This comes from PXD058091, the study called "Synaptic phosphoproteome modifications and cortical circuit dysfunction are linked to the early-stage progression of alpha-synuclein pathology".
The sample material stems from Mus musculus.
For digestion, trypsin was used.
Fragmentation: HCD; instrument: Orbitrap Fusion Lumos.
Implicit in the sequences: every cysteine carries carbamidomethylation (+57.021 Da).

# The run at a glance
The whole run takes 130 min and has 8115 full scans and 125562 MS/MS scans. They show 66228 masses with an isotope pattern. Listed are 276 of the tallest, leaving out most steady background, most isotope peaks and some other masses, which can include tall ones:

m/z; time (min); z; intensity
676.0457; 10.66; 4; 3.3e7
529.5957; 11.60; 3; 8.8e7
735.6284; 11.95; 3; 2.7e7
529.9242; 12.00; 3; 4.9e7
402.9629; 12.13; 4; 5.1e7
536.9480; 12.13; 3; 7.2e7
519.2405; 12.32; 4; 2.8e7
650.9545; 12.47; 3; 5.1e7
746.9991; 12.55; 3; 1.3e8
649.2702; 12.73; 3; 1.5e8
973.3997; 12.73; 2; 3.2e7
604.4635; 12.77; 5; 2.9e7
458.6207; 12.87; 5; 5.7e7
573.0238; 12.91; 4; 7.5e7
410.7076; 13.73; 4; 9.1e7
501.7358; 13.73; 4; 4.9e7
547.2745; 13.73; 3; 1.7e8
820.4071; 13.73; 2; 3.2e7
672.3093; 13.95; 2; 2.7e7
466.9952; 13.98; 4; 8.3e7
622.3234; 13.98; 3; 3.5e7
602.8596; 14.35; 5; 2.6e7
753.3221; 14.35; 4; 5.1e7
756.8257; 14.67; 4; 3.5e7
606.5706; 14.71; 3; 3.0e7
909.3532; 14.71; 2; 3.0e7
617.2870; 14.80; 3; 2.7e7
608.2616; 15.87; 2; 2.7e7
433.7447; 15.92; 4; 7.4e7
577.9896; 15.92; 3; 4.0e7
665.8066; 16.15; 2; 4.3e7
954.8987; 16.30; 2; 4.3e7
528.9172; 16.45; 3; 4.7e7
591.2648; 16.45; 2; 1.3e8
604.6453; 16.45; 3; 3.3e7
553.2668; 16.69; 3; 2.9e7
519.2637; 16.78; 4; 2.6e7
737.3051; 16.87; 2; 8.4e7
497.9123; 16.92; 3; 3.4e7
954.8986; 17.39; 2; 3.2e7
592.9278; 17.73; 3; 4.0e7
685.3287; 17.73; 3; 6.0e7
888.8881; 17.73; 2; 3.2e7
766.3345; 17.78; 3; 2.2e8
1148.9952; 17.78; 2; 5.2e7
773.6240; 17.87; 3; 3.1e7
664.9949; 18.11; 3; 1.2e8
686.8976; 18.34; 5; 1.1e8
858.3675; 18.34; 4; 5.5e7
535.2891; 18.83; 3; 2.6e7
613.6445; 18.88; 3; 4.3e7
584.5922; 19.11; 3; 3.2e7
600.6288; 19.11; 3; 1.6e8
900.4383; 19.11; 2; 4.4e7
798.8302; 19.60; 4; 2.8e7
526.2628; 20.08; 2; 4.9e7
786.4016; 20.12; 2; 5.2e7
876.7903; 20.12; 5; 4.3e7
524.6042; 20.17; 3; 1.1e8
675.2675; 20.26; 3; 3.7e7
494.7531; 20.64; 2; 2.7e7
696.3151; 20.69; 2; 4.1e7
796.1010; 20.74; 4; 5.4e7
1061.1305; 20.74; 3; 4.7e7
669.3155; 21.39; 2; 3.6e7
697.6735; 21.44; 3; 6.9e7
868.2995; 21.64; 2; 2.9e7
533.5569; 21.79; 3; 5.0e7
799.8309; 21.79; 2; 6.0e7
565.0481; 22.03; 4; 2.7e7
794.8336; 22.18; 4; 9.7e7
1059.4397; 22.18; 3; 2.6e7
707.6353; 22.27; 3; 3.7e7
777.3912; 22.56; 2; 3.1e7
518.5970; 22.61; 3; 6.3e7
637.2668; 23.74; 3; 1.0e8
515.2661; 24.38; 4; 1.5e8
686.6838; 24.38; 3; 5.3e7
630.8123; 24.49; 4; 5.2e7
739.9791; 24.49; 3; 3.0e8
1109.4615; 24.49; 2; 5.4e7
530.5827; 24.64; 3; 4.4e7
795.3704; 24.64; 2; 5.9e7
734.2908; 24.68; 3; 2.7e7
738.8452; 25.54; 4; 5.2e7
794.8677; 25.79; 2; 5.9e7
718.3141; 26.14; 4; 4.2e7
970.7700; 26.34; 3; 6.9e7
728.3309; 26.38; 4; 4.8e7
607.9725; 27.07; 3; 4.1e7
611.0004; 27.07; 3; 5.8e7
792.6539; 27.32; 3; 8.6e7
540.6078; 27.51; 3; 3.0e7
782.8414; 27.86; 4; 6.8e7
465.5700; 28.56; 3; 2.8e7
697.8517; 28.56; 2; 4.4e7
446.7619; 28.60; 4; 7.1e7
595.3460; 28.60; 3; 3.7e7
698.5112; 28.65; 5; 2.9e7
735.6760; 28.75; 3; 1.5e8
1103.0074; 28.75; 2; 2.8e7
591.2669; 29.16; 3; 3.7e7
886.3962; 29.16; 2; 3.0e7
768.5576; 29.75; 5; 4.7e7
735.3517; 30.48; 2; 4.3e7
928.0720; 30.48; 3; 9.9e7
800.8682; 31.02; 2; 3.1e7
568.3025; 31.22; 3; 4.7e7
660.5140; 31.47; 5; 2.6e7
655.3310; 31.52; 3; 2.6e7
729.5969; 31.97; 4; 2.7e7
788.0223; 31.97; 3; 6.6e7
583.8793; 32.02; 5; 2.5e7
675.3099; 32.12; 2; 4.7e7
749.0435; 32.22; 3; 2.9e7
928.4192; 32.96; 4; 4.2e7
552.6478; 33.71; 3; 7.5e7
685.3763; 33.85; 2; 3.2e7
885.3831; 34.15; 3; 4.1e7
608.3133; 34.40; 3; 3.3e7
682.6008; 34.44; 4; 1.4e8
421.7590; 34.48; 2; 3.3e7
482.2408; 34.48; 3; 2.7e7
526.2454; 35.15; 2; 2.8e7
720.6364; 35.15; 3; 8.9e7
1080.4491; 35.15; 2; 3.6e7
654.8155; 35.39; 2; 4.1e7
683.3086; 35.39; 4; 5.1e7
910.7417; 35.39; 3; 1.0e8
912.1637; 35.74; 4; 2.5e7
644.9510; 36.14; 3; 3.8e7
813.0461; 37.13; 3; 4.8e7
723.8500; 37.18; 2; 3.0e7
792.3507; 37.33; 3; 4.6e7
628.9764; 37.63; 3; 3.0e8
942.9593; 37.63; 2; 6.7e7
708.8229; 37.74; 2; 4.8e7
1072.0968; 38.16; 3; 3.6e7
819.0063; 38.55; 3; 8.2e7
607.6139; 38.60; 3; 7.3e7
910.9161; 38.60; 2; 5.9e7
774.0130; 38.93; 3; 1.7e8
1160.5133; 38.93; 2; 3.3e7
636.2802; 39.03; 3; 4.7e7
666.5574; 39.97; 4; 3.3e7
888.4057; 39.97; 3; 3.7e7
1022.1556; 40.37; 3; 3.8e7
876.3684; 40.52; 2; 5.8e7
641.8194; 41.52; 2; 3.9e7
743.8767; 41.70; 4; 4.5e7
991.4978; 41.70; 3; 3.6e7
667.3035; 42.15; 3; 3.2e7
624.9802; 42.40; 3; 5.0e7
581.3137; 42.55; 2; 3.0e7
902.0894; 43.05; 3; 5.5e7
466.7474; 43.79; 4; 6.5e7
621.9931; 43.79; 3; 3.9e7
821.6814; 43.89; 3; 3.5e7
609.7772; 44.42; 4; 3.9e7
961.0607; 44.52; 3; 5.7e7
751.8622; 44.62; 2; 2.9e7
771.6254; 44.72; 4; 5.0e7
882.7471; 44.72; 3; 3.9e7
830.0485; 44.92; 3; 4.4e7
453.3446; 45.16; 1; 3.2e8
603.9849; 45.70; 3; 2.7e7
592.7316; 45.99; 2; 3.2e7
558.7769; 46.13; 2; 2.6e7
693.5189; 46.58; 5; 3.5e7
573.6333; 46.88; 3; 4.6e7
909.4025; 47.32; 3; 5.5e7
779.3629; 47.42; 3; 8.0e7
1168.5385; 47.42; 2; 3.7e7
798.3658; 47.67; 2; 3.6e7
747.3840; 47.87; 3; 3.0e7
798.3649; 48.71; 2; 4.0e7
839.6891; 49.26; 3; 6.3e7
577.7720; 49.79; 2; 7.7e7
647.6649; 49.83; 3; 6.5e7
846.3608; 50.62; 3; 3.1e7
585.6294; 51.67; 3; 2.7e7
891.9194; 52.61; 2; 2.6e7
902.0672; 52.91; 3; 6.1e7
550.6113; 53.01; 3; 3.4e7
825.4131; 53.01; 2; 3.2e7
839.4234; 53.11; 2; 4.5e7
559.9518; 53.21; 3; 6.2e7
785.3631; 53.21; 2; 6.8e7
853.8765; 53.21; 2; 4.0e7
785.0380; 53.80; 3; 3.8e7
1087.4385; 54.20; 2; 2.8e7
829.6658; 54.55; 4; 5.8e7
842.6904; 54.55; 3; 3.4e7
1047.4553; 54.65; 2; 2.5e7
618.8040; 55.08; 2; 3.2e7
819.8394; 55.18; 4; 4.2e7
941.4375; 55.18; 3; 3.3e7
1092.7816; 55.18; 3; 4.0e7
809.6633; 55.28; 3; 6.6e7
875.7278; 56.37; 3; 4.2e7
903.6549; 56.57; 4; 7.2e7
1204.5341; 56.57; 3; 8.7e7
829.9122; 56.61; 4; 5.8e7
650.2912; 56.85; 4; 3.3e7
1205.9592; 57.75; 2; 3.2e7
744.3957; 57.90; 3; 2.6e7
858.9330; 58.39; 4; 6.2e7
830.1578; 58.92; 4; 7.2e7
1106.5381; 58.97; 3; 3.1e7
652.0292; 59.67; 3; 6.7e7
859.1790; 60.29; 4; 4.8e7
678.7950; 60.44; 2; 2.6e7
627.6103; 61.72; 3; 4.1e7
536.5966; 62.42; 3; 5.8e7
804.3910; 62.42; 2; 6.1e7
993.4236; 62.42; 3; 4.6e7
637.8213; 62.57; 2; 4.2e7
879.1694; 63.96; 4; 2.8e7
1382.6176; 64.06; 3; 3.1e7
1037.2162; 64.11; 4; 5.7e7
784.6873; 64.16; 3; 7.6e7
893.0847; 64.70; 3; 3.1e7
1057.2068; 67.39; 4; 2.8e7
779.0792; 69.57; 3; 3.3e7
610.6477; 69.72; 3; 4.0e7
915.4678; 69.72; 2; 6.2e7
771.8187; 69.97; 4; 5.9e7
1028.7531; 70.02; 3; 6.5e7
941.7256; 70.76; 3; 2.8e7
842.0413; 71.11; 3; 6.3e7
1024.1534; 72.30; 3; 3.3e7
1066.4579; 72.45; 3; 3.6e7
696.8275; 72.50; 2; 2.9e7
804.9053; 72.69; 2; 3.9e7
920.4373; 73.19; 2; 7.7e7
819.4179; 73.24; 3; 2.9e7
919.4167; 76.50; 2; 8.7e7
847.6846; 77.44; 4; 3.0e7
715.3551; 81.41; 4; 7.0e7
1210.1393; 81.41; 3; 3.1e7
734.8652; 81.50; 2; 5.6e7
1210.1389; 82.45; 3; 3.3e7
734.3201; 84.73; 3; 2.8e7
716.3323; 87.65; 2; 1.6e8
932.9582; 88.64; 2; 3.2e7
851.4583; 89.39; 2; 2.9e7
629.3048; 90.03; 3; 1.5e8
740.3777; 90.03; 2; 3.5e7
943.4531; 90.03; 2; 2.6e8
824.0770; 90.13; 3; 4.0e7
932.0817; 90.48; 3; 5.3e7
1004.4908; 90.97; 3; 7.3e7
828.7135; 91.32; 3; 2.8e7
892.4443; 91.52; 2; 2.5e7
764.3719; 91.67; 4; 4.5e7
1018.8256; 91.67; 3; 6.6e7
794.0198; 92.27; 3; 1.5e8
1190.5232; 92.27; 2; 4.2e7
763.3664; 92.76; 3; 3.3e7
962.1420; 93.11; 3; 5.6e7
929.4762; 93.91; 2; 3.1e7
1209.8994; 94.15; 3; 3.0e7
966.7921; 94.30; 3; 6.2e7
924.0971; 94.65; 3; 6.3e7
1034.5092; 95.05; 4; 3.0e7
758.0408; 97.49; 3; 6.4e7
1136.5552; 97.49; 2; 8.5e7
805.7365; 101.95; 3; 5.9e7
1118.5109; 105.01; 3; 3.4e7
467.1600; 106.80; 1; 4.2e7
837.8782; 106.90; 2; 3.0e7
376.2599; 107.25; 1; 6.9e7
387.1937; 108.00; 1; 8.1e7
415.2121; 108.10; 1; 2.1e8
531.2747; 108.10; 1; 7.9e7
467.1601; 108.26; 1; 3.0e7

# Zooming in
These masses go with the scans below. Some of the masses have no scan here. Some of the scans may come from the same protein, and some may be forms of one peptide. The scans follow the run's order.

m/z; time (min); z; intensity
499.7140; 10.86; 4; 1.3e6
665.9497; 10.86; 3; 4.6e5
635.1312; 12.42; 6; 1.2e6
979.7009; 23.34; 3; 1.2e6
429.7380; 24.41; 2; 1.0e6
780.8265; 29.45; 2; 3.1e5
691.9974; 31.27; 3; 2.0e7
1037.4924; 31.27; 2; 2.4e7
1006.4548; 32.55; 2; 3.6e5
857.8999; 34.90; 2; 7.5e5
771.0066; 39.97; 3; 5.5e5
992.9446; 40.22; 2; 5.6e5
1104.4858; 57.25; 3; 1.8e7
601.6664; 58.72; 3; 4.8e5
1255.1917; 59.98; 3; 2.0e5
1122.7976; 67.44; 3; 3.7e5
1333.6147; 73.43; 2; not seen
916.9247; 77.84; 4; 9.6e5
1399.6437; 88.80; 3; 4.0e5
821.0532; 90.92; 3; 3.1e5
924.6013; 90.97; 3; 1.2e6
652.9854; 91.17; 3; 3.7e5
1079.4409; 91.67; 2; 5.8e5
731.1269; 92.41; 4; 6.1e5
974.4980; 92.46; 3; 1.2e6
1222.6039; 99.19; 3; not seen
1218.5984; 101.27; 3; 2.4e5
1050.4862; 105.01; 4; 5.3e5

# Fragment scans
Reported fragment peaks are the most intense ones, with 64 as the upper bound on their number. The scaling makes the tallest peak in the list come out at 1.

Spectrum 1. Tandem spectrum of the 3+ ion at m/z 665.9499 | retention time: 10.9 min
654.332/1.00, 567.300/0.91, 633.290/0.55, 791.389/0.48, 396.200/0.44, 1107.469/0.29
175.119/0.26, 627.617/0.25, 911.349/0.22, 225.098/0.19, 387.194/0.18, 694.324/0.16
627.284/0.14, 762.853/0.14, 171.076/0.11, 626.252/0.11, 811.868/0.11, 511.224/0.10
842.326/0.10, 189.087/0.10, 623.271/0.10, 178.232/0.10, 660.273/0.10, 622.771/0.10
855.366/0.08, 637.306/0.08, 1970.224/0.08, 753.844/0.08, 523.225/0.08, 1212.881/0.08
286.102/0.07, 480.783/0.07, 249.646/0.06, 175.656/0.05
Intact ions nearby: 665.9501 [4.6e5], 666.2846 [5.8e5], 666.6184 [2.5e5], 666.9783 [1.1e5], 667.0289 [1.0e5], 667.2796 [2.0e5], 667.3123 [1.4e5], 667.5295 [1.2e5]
Ion assignments:
y1: 175.119
y5: 567.300
y6: 654.332
y7: 791.389
y7^2: 396.200
b2: 189.087
b5: 511.224
b6: 626.252
b8: 842.326
y6-NH3: 637.306
y7-H2O^2: 387.194
y13-H3PO4^2: 694.324
y14-H3PO4^2: 762.853
b2-H2O: 171.076
b11-H3PO4: 1107.469
b12-H3PO4^2: 622.771
parent-H3PO4^3: 633.290
parent-NH3^3: 660.273
int HS: 225.098
b12-H3PO4^2 isotope: 623.271
Assignment: STANHDSES(ph)PVHSPSAHR [very likely]
Source protein: Lysosomal-trafficking regulator (Lyst, P97412)

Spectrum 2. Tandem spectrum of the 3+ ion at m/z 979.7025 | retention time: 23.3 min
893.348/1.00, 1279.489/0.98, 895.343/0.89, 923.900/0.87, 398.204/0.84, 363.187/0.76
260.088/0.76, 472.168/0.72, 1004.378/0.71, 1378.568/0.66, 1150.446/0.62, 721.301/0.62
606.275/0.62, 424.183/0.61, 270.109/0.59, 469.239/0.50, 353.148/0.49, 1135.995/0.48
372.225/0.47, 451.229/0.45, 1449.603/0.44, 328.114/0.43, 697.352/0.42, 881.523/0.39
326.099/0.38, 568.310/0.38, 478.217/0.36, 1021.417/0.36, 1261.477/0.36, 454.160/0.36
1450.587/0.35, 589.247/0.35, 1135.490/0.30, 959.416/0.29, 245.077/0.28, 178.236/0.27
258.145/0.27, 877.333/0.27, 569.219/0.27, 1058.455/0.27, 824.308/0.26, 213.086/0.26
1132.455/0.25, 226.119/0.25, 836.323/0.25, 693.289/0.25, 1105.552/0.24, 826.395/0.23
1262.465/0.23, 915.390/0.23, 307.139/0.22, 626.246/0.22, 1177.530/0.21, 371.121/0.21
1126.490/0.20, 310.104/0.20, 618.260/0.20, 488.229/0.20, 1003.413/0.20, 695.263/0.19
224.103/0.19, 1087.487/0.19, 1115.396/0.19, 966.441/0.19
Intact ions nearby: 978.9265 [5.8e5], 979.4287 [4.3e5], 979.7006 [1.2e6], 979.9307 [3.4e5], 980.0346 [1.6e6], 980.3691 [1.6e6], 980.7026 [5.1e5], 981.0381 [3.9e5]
Ion assignments:
y3: 363.187
y4: 478.217
y5: 606.275
y6: 721.301
y7: 836.323
y8: 893.348
y9: 1021.417
y10: 1150.446
y11: 1279.489
y12: 1378.568
y13: 1449.603
y17^2: 923.900
y18^2: 959.416
b3: 260.088
y2-H2O: 258.145
y5-NH3: 589.247
y9-H2O: 1003.413
y9-NH3: 1004.378
y10-H2O: 1132.455
y11-H2O: 1261.477
y11-NH3: 1262.465
y17-NH3^2: 915.390
y20-H3PO4^2: 1058.455
y22-H3PO4^2: 1135.490
b4-H2O: 371.121
b5-H3PO4: 472.168
b6-H3PO4: 569.219
b7-H3PO4: 626.246
int APG: 226.119
int DE: 245.077
int PGD: 270.109
int PGDK: 398.204
int PGDKA: 469.239
int PGDKAV: 568.310
y22-H3PO4^2 isotope: 1135.995
Assignment: SGDET(ph)PGS(ph)EAPGDKAVEEQGDDQDSEK [near certain]
Source protein: Heterogeneous nuclear ribonucleoprotein U-like protein 2 (Hnrnpul2, Q00PI9)

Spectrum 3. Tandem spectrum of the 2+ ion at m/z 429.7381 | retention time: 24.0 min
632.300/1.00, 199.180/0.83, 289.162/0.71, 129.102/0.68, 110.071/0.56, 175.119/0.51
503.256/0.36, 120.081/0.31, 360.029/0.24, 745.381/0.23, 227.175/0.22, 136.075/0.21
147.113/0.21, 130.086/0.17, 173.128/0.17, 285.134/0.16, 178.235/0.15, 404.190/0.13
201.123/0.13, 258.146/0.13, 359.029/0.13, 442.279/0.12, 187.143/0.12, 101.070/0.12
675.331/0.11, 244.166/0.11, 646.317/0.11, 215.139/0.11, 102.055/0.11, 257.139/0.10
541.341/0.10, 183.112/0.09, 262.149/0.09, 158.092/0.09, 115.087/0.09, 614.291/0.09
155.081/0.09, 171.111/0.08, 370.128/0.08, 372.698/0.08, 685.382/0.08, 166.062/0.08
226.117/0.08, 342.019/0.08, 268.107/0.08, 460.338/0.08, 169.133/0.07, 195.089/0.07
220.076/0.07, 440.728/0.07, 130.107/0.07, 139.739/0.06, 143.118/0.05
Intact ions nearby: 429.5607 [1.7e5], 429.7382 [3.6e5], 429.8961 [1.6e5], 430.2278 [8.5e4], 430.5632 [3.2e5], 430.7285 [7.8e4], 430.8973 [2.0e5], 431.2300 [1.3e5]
Ion assignments:
y1: 175.119
y2: 289.162
y3: 404.190
y4: 503.256
y5: 632.300
y6: 745.381
b2: 227.175
y1-NH3: 158.092
y5-H2O: 614.291
a2: 199.180
imm(E): 102.055
Assignment: LLEVDNR [very likely]
Source protein: Cytochrome c oxidase subunit 2 (Mtco2, P00405)

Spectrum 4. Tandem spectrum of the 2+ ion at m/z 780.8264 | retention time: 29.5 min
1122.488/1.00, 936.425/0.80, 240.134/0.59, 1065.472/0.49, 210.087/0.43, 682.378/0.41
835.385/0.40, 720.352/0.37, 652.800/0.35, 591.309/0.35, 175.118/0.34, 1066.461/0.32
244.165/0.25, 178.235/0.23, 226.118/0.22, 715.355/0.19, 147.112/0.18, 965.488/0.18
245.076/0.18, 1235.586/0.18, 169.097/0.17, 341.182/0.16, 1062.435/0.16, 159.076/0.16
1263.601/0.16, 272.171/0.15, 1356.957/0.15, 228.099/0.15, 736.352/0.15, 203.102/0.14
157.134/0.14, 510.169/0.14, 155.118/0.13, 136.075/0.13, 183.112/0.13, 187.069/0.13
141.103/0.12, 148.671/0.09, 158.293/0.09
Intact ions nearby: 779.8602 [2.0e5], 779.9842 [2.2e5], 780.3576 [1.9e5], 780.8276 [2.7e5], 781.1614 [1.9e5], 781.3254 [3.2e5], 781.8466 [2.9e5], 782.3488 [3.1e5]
Ion assignments:
y1: 175.118
y5: 591.309
y6: 720.352
y7: 835.385
y8: 936.425
y9: 1065.472
y10: 1122.488
y11: 1235.586
b2: 159.076
y12-H3PO4^2: 652.800
b3-H3PO4: 228.099
b4-H3PO4: 341.182
int GE: 187.069
int DE: 245.076
Assignment: ASS(ph)LGETDESSELR [very likely]
Source protein: Serine/threonine-protein kinase N2 (Pkn2, Q8BWW9)

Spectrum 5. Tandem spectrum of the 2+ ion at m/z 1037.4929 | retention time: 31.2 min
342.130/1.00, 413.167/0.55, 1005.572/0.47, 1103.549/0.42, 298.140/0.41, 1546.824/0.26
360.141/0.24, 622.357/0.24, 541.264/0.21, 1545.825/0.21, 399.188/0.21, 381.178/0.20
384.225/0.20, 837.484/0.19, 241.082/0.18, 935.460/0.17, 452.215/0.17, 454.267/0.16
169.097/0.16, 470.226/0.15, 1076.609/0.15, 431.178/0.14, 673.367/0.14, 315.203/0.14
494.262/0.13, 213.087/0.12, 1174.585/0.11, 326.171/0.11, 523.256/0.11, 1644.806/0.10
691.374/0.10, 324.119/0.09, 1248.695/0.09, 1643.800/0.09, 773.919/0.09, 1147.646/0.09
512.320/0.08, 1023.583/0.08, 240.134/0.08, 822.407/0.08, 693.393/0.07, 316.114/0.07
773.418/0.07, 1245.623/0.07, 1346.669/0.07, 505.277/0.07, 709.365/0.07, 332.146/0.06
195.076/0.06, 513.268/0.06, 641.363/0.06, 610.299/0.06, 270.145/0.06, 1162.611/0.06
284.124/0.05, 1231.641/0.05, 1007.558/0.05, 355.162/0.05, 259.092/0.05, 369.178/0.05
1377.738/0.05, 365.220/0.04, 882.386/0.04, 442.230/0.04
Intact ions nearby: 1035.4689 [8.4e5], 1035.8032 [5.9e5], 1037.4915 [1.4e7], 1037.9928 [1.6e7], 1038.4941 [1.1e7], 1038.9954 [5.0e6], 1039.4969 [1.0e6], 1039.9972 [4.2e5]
Ion assignments:
y3: 315.203
y5: 610.299
y8: 935.460
y10: 1103.549
y11: 1174.585
y12: 1245.623
y13: 1346.669
y16: 1643.800
y16^2: 822.407
b2: 259.092
b3: 360.141
b4: 431.178
y4-H3PO4: 384.225
y5-H3PO4: 512.320
y6-H3PO4: 641.363
y8-H3PO4: 837.484
y10-H3PO4: 1005.572
y11-H3PO4: 1076.609
y12-H3PO4: 1147.646
y13-H3PO4: 1248.695
y14-H3PO4: 1377.738
y16-H3PO4: 1545.825
y16-H3PO4^2: 773.418
b2-H2O: 241.082
b3-H2O: 342.130
b4-H2O: 413.167
b9-H2O: 882.386
a3: 332.146
int AP: 169.097
int APA: 240.134
int TAP: 270.145
int PAE: 298.140
int PVE: 326.171
int PAPV: 365.220
int APAE: 369.178
int ETAP: 399.188
int PVEK: 454.267
int PAETA: 470.226
int PAPVE: 494.262
int PAETAA: 541.264
int PAPVEK: 622.357
y16-H3PO4^2 isotope: 773.919
y16-H3PO4 isotope: 1546.824
y16 isotope: 1644.806
Assignment: (ac)-SETAPAETAAPAPVEKS(ph)PAK [near certain]
Source protein: Histone H1.5 (H1-5, P43276)

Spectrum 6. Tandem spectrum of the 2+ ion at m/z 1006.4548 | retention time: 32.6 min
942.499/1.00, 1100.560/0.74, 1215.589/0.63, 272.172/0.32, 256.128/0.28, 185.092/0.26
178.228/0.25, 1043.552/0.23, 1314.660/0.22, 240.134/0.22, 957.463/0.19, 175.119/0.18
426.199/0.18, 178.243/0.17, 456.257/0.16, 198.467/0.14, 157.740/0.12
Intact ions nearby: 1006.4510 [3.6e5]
Ion assignments:
y1: 175.119
y2: 272.172
y9: 942.499
y10: 1043.552
y11: 1100.560
y12: 1215.589
y13: 1314.660
b2: 185.092
b3: 256.128
b5-H3PO4: 426.199
parent-H3PO4^2: 957.463
Assignment: SPAS(ph)TSSVN(deam)GTPGSQLSTPR [very likely]
Source protein: Serine/threonine-protein kinase DCLK1 (Dclk1, Q9JLM8)

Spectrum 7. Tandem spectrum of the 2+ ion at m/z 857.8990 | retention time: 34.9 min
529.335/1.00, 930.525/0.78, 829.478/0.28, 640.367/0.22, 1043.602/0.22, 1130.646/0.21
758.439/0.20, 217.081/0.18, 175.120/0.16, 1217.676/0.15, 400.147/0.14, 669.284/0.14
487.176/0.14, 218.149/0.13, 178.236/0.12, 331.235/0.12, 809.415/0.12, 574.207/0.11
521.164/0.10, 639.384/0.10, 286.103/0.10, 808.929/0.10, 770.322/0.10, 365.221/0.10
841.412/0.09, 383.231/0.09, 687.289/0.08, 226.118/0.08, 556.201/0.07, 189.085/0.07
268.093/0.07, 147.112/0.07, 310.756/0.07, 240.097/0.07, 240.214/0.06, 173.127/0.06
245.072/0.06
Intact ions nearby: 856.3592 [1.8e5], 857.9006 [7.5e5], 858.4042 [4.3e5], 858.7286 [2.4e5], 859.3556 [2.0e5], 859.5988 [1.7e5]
Ion assignments:
y1: 147.112
y2: 218.149
y3: 331.235
y5: 529.335
y7: 758.439
y8: 829.478
y9: 930.525
y10: 1043.602
y11: 1130.646
y12: 1217.676
b2: 217.081
y6-H2O: 639.384
y6-NH3: 640.367
b3-H3PO4: 286.103
b4-H3PO4: 400.147
b5-H3PO4: 487.176
b6-H3PO4: 574.207
b7-H3PO4: 687.289
a2: 189.085
int QP: 226.118
int PTLA: 383.231
Assignment: SES(ph)NSSITATQPTLAK [very likely]
Source protein: Dystonin (Dst, Q91ZU6)

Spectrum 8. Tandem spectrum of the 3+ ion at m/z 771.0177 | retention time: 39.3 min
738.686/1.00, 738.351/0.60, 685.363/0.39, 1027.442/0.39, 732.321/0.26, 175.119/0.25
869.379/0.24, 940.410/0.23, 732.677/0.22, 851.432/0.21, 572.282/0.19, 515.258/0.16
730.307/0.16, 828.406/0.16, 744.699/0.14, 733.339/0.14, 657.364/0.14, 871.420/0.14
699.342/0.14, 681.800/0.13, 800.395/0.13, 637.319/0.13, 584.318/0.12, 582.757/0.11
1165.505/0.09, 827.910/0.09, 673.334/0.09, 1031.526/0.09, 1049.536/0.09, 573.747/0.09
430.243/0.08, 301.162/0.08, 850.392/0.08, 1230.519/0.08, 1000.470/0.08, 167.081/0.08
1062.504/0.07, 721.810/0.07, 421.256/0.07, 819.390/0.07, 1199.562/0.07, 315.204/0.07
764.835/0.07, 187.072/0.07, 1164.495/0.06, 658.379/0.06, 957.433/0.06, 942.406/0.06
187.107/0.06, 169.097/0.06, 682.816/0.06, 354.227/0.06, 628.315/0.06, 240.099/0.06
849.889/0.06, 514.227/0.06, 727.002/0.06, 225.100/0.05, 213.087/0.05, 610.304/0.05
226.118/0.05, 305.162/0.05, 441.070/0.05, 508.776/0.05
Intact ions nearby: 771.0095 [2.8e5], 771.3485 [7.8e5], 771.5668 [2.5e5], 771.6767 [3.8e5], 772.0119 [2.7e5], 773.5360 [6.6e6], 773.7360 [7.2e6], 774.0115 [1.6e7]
Ion assignments:
y1: 175.119
y5: 732.321
y6: 869.379
y7: 940.410
y8: 1027.442
y8^2: 514.227
y9: 1164.495
y9^2: 582.757
y11^2: 681.800
b3: 301.162
b5: 515.258
b6: 572.282
b7: 685.363
y9-H2O^2: 573.747
y13-H3PO4^2: 764.835
y15-H3PO4^2: 849.889
b9-H3PO4: 851.432
b11-H3PO4: 1049.536
b13-H3PO4^2: 637.319
a7: 657.364
parent-H3PO4^3: 738.351
int HS: 225.100
parent-H3PO4^3 isotope: 738.686
y15-H3PO4^2 isotope: 850.392
Assignment: GSRVN(deam)GLPS(ph)PTHSAHCSFYR [very likely]
Source protein: Serine/threonine-protein kinase DCLK1 (Dclk1, Q9JLM8)

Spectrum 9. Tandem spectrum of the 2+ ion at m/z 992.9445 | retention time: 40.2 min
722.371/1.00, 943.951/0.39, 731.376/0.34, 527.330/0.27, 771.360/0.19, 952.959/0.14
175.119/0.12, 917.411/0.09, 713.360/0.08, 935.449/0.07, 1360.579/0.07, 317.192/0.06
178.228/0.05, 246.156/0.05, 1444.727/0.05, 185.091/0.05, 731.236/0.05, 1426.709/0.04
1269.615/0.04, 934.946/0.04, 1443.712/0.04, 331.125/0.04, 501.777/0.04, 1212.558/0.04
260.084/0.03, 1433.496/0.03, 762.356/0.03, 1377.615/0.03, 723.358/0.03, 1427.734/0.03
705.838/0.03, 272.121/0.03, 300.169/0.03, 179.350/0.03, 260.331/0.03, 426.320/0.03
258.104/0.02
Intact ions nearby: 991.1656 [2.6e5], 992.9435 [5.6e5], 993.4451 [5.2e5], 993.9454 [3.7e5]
Ion assignments:
y1: 175.119
y2: 246.156
y3: 317.192
y5: 527.330
y14^2: 771.360
b2: 185.091
b3: 272.121
y3-NH3: 300.169
y9-H3PO4^2: 501.777
y14-H3PO4^2: 722.371
y14-H2O^2: 762.356
b14-H3PO4: 1360.579
parent-H3PO4^2: 943.951
int ASGD: 331.125
Assignment: (ac)-AASGDPGSAESYRS(ph)PLAAR [likely] or (ac)-AASGDPGSAES(ph)YRSPLAAR [long shot]
Source protein: Adenylosuccinate lyase (Adsl, P54822)

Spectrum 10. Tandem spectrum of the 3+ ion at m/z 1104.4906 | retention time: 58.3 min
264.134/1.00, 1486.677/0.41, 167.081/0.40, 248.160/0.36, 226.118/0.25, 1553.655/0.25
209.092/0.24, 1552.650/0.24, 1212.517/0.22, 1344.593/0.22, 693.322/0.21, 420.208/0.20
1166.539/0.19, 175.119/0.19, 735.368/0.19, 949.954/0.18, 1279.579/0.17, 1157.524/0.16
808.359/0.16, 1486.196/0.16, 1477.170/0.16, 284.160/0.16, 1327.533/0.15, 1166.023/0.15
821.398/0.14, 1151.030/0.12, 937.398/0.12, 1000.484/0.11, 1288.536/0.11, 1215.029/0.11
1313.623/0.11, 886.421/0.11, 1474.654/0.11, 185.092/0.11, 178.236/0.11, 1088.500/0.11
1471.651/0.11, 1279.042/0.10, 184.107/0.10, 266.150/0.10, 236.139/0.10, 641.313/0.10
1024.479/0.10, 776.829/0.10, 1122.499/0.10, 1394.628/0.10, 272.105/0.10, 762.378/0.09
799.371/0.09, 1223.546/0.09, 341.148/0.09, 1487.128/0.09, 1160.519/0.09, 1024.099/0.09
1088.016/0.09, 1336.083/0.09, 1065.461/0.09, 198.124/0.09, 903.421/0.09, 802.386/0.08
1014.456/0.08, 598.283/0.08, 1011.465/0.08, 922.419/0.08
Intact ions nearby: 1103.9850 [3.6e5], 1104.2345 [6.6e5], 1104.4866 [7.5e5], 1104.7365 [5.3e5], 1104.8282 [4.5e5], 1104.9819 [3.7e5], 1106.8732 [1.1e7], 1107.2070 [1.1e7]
Ion assignments:
y1: 175.119
y12: 1313.623
y13^2: 735.368
y15^2: 821.398
y18^2: 949.954
y19^2: 1014.456
y20^2: 1088.016
y22^2: 1215.029
y21-H3PO4^2: 1122.499
y22-H3PO4^2: 1166.023
y23-H3PO4^2: 1223.546
y25-H3PO4^2: 1344.593
y28-H3PO4^2: 1486.196
b2-NH3: 226.118
b27-NH3^2: 1474.654
int PSV-H2O: 266.150
int PSV: 284.160
int PSVLED: 641.313
Assignment: NKPSVLEDSS(ph)FEGAEGDRPEVTESINPGDR [likely] or NKPSVLEDS(ph)SFEGAEGDRPEVTESINPGDR [long shot]
Source protein: Lysosomal-trafficking regulator (Lyst, P97412)

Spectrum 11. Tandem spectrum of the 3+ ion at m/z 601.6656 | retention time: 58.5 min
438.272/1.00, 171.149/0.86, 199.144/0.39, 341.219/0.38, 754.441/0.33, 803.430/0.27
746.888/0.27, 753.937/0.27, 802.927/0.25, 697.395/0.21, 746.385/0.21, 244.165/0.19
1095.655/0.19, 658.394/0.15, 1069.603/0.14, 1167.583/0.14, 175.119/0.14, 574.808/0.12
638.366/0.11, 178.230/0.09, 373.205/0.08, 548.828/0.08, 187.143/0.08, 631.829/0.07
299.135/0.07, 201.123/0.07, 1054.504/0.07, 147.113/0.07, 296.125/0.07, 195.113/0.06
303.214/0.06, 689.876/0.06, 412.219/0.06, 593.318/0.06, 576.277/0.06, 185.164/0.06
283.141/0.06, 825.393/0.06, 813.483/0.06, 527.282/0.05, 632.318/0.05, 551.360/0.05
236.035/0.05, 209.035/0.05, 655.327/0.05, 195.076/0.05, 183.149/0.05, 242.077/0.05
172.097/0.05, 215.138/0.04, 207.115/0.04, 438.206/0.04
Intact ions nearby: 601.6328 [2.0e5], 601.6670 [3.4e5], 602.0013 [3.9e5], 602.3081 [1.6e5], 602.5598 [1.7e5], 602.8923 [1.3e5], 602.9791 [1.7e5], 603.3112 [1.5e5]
Ion assignments:
y1: 147.113
y2: 244.165
y3: 341.219
y4: 438.272
y5: 551.360
y7: 813.483
y10: 1095.655
y11^2: 631.829
y13^2: 746.385
y14^2: 802.927
b2: 199.144
y13-H3PO4^2: 697.395
y14-H3PO4^2: 753.937
a2: 171.149
int IT-CO: 187.143
int PP: 195.113
int IT: 215.138
int PGKYVL: 658.394
y13^2 isotope: 746.888
y14-H3PO4^2 isotope: 754.441
y14^2 isotope: 803.430
Assignment: VVITQS(ph)PGKYVLPPPK [near certain]
Source protein: Transmembrane protein 185A (Tmem185a, A2AF53)

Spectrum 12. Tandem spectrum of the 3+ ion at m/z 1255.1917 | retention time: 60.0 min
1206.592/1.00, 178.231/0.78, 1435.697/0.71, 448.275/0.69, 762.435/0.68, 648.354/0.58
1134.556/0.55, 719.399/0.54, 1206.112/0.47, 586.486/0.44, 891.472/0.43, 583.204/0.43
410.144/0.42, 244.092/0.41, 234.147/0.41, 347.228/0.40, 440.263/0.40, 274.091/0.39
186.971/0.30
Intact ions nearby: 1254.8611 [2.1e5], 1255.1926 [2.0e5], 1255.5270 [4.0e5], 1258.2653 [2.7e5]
Ion assignments:
y2: 234.147
y3: 347.228
y4: 448.275
y6: 648.354
y7: 719.399
y9: 891.472
y11: 1134.556
y14: 1435.697
int QD: 244.092
Assignment: S(ph)LQDDTEPEN(deam)GSDISSAENEQTEADQATAAETLSK selected as M+1 [long shot] or S(ph)LQDDTEPENGSDISSAEN(deam)EQTEADQATAAETLSK selected as M+1 [long shot] or SLQDDTEPENGS(ph)DISSAENEQTEADQATAAETLSK selected as M+2 [long shot]
Source protein: Brefeldin A-inhibited guanine nucleotide-exchange protein 1 (Arfgef1, G3X9K3), if the peptide is right

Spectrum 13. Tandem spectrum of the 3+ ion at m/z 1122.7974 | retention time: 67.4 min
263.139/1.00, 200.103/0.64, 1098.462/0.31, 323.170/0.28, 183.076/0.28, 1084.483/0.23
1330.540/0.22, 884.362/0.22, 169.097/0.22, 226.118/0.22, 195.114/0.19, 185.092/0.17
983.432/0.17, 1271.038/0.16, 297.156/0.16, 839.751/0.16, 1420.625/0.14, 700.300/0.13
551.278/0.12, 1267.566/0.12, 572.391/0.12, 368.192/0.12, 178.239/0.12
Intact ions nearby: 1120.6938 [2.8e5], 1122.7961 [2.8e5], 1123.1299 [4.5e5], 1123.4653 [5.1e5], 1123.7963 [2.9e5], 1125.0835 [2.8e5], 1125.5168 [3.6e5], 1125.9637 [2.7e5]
Ion assignments:
y2: 263.139
y7: 884.362
y8: 983.432
y9: 1084.483
b2: 200.103
b3: 297.156
b4: 368.192
b2-NH3: 183.076
int PA: 169.097
int PS: 185.092
int PP: 195.114
int QP: 226.118
int PPELN: 551.278
Assignment: AQPAPPELNSESEDYS(ph)PSSSETVRS(ph)PNSPF [long shot] or AQPAPPELNSESEDYS(ph)PSSSETVRSPNS(ph)PF [long shot]
Source protein: Serine/threonine-protein kinase DCLK1 (Dclk1, Q9JLM8), if the peptide is right

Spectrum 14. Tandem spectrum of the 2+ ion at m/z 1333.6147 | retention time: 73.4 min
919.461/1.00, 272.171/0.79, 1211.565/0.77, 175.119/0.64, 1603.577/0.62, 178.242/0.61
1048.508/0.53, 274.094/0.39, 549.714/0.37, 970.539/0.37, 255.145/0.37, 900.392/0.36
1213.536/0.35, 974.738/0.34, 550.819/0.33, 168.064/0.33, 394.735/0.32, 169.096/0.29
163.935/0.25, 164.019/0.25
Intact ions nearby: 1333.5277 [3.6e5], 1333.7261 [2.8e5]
Ion assignments: none made
Assignment: unidentified

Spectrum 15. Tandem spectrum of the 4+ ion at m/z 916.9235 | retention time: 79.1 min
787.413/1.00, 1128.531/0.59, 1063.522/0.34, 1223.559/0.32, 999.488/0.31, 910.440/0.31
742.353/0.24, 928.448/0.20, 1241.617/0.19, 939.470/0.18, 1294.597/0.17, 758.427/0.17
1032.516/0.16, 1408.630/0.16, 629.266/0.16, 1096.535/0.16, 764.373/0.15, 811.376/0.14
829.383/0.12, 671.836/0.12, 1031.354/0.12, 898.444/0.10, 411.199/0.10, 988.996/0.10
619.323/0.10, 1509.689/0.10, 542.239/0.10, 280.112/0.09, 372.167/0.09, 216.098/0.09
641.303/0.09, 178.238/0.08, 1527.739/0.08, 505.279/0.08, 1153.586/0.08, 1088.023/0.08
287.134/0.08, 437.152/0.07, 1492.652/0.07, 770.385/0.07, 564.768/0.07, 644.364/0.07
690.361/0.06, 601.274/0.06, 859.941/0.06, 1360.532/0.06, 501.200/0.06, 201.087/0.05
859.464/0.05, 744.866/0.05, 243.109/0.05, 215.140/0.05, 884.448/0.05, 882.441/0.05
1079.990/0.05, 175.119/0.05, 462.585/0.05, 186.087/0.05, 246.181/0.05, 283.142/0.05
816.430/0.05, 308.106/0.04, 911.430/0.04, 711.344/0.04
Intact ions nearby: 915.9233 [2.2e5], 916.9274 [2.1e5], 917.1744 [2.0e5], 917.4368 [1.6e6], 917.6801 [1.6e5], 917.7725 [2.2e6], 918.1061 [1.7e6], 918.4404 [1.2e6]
Ion assignments:
y1: 175.119
y11^2: 644.364
y13^2: 758.427
y15^2: 859.464
y16^2: 939.470
y17^2: 988.996
y18^2: 1032.516
y19^2: 1096.535
b9: 1031.354
b12: 1360.532
y19-NH3^2: 1088.023
Assignment: RGS(ph)DASDFDISEIQSVCSDVETVPQTHRPVPR [toss-up] or RGSDAS(ph)DFDISEIQSVCSDVETVPQTHRPVPR [long shot]
Source protein: Dystonin (Dst, Q91ZU6)
Likely also present: AYHEQLSVAEITNACFEPANQMVK, charge 3, m/z 917.44; its peaks: y2 246.181, b3 372.167, y4 505.279, y5 619.323, b5 629.266, y6 690.361, b6 742.353, y7 787.413, b7 829.383, b8 928.448, b9 999.488, y9 1063.522, b10 1128.531, y10 1223.559, b11 1241.617, y11 1294.597, y12 1408.630, y13 1509.689, b14 1527.739

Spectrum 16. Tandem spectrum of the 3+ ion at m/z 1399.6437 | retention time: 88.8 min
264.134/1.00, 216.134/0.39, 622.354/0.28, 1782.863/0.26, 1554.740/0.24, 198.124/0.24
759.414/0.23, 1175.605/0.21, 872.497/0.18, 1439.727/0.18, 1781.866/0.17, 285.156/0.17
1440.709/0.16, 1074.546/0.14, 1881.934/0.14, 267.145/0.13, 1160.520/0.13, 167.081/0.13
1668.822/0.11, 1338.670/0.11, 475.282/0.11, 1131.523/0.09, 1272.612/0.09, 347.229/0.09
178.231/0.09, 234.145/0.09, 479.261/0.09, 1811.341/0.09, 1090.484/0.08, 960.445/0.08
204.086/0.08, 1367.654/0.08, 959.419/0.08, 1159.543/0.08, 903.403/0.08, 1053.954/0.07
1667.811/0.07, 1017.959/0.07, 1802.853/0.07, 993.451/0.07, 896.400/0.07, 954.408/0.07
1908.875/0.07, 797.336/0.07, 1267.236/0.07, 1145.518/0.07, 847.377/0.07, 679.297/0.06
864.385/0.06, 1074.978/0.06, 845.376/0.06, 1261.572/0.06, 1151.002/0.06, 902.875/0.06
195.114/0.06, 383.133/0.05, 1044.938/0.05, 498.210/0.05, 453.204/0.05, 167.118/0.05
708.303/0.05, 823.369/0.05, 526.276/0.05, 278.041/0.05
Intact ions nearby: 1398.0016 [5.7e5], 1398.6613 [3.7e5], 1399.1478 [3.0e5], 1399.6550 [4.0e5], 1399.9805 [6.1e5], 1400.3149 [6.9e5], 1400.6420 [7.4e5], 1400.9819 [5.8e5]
Ion assignments:
y2: 234.145
y3: 347.229
y4: 475.282
y5: 622.354
y6: 759.414
y7: 872.497
y9: 1074.546
y10: 1175.605
y11: 1338.670
y12: 1439.727
y13: 1554.740
y14: 1667.811
y15: 1781.866
b2: 216.134
b3: 383.133
b12^2: 679.297
b2-H2O: 198.124
b3-H3PO4: 285.156
b5-H3PO4: 479.261
b11-H3PO4: 1131.523
b21-H3PO4^2: 1159.543
int PP-CO: 167.118
int PP: 195.114
int LHFQ: 526.276
y14 isotope: 1668.822
y15 isotope: 1782.863
Assignment: SKS(ph)PPPPEEEAKDEEEDQTLVNLDTYTSDLHFQISK [likely] or S(ph)KSPPPPEEEAKDEEEDQTLVNLDTYTSDLHFQISK [long shot]
Source protein: Heterogeneous nuclear ribonucleoprotein U-like protein 2 (Hnrnpul2, Q00PI9)

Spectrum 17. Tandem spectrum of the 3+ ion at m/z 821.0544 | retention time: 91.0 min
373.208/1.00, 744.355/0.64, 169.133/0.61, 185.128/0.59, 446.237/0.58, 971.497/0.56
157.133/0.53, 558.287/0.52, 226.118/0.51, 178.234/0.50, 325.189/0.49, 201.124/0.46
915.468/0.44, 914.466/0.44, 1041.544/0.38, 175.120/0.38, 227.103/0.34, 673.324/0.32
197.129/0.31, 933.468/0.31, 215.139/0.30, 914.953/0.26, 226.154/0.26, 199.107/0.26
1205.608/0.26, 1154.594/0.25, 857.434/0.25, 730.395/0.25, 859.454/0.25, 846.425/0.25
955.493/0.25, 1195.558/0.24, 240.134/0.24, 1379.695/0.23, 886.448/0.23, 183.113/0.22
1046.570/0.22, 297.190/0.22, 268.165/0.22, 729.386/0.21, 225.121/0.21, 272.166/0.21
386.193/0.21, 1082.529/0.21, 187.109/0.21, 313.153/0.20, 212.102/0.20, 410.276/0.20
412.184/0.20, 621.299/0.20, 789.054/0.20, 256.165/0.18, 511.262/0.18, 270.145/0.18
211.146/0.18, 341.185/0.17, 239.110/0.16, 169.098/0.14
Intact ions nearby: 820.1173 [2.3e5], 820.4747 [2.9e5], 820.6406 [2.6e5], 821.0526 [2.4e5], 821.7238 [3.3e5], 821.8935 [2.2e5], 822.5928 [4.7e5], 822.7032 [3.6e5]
Ion assignments:
y3: 373.208
y3^2: 187.109
y5: 558.287
y7: 744.355
y8: 857.434
b2: 185.128
b3: 256.165
y17-H3PO4^2: 914.466
b4-H3PO4: 325.189
a2: 157.133
int ANPE: 412.184
Assignment: LAAS(ph)LGFS(ph)VDKLQNIADANPEK [very likely]
Source protein: Lysosomal-trafficking regulator (Lyst, P97412)

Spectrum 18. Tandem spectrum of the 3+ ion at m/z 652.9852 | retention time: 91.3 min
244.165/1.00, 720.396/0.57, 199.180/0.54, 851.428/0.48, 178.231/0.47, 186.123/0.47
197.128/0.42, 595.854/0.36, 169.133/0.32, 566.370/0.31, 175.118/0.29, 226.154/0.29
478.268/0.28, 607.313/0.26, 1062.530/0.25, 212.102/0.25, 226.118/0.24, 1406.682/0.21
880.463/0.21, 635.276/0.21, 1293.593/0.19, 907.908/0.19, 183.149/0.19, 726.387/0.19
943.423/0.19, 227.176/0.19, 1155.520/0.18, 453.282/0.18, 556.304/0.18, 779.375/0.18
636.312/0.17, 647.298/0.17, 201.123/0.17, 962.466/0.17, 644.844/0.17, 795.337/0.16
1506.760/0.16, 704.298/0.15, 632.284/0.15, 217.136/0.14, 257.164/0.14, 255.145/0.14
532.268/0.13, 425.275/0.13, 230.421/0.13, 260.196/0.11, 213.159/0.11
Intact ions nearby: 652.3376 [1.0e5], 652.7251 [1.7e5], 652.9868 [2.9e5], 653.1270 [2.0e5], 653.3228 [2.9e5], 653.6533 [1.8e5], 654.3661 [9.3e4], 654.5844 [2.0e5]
Ion assignments:
y2: 260.196
y4: 478.268
y5: 607.313
y6: 720.396
y7: 851.428
b3: 257.164
b5: 453.282
b6: 566.370
y8-NH3: 962.466
y9-H3PO4: 1062.530
y11-H3PO4: 1293.593
y12-H3PO4: 1406.682
b9-H3PO4: 880.463
Assignment: AGKPVICAT(ph)QMLESMIK [near certain]
Source protein: Pyruvate kinase PKM (Pkm, P52480)

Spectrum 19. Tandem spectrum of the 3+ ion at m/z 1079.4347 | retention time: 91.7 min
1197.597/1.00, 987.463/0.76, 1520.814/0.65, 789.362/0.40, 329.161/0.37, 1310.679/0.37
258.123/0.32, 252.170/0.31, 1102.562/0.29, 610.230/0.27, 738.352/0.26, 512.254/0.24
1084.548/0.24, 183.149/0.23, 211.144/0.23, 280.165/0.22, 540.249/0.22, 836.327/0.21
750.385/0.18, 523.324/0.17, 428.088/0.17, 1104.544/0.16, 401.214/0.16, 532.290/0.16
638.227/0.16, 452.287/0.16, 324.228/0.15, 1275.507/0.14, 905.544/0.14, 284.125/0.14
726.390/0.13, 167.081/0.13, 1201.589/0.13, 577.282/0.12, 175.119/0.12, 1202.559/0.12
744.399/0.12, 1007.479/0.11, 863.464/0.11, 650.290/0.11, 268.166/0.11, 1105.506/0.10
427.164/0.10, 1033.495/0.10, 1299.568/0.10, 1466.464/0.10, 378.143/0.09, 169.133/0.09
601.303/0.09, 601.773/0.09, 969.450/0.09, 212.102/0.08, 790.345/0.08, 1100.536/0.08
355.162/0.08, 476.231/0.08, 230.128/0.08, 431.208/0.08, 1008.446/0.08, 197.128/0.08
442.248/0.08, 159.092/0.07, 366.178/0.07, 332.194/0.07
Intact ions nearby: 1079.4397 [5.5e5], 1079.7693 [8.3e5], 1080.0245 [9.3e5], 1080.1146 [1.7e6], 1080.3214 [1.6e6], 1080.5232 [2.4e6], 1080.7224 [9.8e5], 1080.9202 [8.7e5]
Ion assignments:
y1: 175.119
y6: 744.399
y9: 1102.562
b2: 258.123
b3: 329.161
b4: 442.248
y6-H2O: 726.390
y9-H2O: 1084.548
y22-H3PO4^2: 1275.507
a2: 230.128
imm(W): 159.092
Assignment: AWALFPPS(ph)DDYDDTDDDDPFNPQESKR [toss-up] or AWALFPPSDDYDDT(ph)DDDDPFNPQESKR [long shot] or AWALFPPSDDYDDTDDDDPFNPQES(ph)KR [long shot]
Source protein: Protein tweety homolog 1 (Ttyh1, Q9D3A9)

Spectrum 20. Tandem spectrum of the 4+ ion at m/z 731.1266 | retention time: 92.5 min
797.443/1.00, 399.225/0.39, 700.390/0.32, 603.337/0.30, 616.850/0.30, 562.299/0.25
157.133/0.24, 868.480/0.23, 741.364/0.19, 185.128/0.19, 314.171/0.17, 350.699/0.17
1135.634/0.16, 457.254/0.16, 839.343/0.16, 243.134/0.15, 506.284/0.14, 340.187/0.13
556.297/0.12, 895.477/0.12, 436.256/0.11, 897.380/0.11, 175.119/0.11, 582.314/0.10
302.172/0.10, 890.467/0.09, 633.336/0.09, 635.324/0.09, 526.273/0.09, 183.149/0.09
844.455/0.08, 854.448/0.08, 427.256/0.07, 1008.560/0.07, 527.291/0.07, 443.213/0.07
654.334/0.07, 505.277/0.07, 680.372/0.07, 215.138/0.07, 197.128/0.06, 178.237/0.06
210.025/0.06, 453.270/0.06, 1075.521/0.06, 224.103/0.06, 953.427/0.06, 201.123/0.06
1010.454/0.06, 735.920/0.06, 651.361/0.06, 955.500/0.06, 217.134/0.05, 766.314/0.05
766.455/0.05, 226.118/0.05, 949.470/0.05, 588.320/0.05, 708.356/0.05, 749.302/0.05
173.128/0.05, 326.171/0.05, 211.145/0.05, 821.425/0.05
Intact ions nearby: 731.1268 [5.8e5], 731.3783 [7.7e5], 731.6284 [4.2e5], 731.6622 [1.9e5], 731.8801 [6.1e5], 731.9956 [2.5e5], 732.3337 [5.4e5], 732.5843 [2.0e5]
Ion assignments:
y1: 175.119
y4: 506.284
y5: 603.337
y5^2: 302.172
y6: 700.390
y6^2: 350.699
y7: 797.443
y7^2: 399.225
y8: 868.480
y11: 1135.634
y12^2: 616.850
b2: 185.128
b3: 314.171
b4: 427.256
b5: 556.297
b8: 895.477
b9: 1008.560
y13-H3PO4^2: 651.361
a2: 157.133
int SL-CO: 173.128
int PL-CO: 183.149
int SL: 201.123
int PL: 211.145
int LE-CO: 215.138
int LE: 243.134
int LEP: 340.187
int PPGLA: 436.256
int LEPL: 453.270
int PLELE: 582.314
Assignment: ALELEPLELEGSLAGS(ph)PPGLAPPPPPHR [very likely] or ALELEPLELEGS(ph)LAGSPPGLAPPPPPHR [long shot]
Source protein: Proline-rich protein 7 (Prr7, Q3V0I2)

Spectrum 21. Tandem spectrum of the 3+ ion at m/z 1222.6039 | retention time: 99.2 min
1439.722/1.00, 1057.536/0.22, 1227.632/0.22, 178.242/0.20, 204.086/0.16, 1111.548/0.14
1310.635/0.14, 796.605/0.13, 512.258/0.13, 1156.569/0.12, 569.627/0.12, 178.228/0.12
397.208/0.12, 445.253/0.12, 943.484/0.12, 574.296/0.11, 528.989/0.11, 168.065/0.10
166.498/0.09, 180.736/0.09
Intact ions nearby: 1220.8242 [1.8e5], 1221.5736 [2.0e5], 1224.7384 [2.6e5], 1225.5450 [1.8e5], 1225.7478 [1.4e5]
Ion assignments:
y4: 445.253
y5: 574.296
y8: 943.484
y9: 1057.536
y11: 1227.632
y13: 1439.722
int ALPD: 397.208
Assignment: S(ph)LSGTLTELDDKLSSGLTSGALPDAVNQQLEAAQR [long shot] or SLS(ph)GTLTELDDKLSSGLTSGALPDAVNQQLEAAQR [long shot] or SLSGTLTELDDKLS(ph)SGLTSGALPDAVNQQLEAAQR [long shot] or SLSGTLTELDDKLSSGLTS(ph)GALPDAVNQQLEAAQR [long shot]
Source protein: Dystonin (Dst, Q91ZU6), if the peptide is right

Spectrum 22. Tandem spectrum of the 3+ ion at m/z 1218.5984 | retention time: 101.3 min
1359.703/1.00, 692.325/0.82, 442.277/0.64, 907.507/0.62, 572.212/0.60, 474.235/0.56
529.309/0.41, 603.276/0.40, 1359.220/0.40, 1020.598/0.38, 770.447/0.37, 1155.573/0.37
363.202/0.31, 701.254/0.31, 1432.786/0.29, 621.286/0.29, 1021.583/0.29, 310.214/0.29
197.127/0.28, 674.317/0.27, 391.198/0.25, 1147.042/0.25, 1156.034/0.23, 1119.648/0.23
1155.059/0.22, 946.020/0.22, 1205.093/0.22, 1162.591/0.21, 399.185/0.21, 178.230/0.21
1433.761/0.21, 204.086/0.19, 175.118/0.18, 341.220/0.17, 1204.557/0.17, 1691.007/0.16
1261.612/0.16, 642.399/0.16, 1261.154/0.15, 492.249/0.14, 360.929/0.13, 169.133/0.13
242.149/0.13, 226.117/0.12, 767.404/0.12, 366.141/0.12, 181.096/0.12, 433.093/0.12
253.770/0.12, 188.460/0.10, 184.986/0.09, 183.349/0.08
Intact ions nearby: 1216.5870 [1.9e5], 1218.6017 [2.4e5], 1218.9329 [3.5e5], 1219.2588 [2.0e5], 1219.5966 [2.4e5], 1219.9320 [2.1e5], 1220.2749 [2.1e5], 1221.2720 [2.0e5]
Ion assignments:
y1: 175.118
y4: 442.277
y5: 529.309
y6: 642.399
y7: 770.447
y8: 907.507
y9: 1020.598
y10: 1119.648
y13: 1432.786
y18^2: 946.020
y22^2: 1155.059
y24^2: 1261.154
y26^2: 1359.220
b4-H3PO4: 391.198
b5-H3PO4: 492.249
b5-H2O: 572.212
b6-H3PO4: 621.286
b6-H2O: 701.254
b7-H3PO4: 692.325
a2: 197.127
int QL: 242.149
int PVL: 310.214
int QVI: 341.220
int PTEA: 399.185
Assignment: (pyro)-QLS(ph)PTEAFPVLVGDMDNSGSLNAQVIHQLSPGLR [very likely]
Source protein: Mitochondrial import receptor subunit TOM40 homolog (Tomm40, Q9QYA2)

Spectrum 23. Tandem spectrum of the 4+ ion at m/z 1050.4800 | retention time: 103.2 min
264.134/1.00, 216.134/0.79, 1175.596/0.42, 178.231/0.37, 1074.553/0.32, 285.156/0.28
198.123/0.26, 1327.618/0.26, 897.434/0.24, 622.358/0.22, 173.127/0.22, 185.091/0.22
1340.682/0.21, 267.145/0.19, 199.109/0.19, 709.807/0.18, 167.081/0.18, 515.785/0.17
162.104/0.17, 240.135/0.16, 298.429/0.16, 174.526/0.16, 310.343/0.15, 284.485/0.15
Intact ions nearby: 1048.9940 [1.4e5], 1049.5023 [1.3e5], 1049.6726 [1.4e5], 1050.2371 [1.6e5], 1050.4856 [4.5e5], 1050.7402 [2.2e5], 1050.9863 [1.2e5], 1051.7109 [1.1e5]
Ion assignments:
y5: 622.358
y9: 1074.553
y10: 1175.596
b2: 216.134
b2-H2O: 198.123
b2-NH3: 199.109
b3-H3PO4: 285.156
b5-H3PO4^2: 240.135
Assignment: SKS(ph)PPPPEEEAKDEEEDQTLVNLDTYTSDLHFQISK selected as M+2 [toss-up] or S(ph)KSPPPPEEEAKDEEEDQTLVNLDTYTSDLHFQISK selected as M+2 [long shot]
Source protein: Heterogeneous nuclear ribonucleoprotein U-like protein 2 (Hnrnpul2, Q00PI9), if the peptide is right

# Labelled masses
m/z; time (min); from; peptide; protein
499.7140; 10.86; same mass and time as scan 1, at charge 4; STANHDSES(ph)PVHSPSAHR; Lyst
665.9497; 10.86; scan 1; STANHDSES(ph)PVHSPSAHR; Lyst
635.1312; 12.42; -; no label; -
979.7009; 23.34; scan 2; SGDET(ph)PGS(ph)EAPGDKAVEEQGDDQDSEK; Hnrnpul2
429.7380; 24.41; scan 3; LLEVDNR; Mtco2
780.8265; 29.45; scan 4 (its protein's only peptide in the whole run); ASS(ph)LGETDESSELR; Pkn2 (rests on one peptide)
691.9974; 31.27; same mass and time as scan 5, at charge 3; (ac)-SETAPAETAAPAPVEKS(ph)PAK; H1-5
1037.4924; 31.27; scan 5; (ac)-SETAPAETAAPAPVEKS(ph)PAK; H1-5
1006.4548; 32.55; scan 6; SPAS(ph)TSSVN(deam)GTPGSQLSTPR; Dclk1
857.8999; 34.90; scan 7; SES(ph)NSSITATQPTLAK; Dst
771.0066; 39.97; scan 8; GSRVN(deam)GLPS(ph)PTHSAHCSFYR; Dclk1
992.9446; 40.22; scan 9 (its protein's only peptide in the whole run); (ac)-AASGDPGSAESYRS(ph)PLAAR (site uncertain); Adsl (rests on one peptide)
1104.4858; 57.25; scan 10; NKPSVLEDSS(ph)FEGAEGDRPEVTESINPGDR (site uncertain); Lyst
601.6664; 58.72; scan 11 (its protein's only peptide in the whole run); VVITQS(ph)PGKYVLPPPK; Tmem185a (rests on one peptide)
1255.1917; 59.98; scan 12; S(ph)LQDDTEPEN(deam)GSDISSAENEQTEADQATAAETLSK selected as M+1 (only a guess); Arfgef1, if the peptide is right
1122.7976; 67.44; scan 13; AQPAPPELNSESEDYS(ph)PSSSETVRS(ph)PNSPF (only a guess); Dclk1, if the peptide is right
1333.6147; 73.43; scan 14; no label; -
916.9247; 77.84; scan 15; RGS(ph)DASDFDISEIQSVCSDVETVPQTHRPVPR (site uncertain); Dst
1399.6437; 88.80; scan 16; SKS(ph)PPPPEEEAKDEEEDQTLVNLDTYTSDLHFQISK (site uncertain); Hnrnpul2
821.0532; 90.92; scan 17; LAAS(ph)LGFS(ph)VDKLQNIADANPEK; Lyst
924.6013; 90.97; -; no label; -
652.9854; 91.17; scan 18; AGKPVICAT(ph)QMLESMIK; Pkm
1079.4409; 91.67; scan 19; AWALFPPS(ph)DDYDDTDDDDPFNPQESKR (site uncertain); Ttyh1
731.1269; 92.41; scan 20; ALELEPLELEGSLAGS(ph)PPGLAPPPPPHR (site uncertain); Prr7
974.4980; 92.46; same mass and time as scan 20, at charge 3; ALELEPLELEGSLAGS(ph)PPGLAPPPPPHR (site uncertain); Prr7
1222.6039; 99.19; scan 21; S(ph)LSGTLTELDDKLSSGLTSGALPDAVNQQLEAAQR (only a guess); Dst, if the peptide is right
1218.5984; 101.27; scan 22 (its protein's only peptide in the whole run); (pyro)-QLS(ph)PTEAFPVLVGDMDNSGSLNAQVIHQLSPGLR; Tomm40 (rests on one peptide)
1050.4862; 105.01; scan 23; SKS(ph)PPPPEEEAKDEEEDQTLVNLDTYTSDLHFQISK selected as M+2 (only a guess); Hnrnpul2, if the peptide is right

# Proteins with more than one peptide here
- Scans 1, 10 and 17: 3 peptides of Lysosomal-trafficking regulator (Lyst, P97412). These scans cover residues 1495-1524, 2115-2136 and 2552-2569 of its 3788 residues.
- Scans 2 and 16: 2 peptides of Heterogeneous nuclear ribonucleoprotein U-like protein 2 (Hnrnpul2, Q00PI9). These scans cover residues 159-185 and 224-259 of its 745 residues. Scan 23 may belong here too.
- Scans 6 and 8: 2 peptides of Serine/threonine-protein kinase DCLK1 (Dclk1, Q9JLM8). These scans cover residues 24-43 and 307-326 of its 756 residues. Scan 13 may belong here too.
- Scans 7 and 15: 2 peptides of Dystonin (Dst, Q91ZU6). These scans cover residues 7184-7199 and 7331-7362 of its 7393 residues. Scan 21 may belong here too.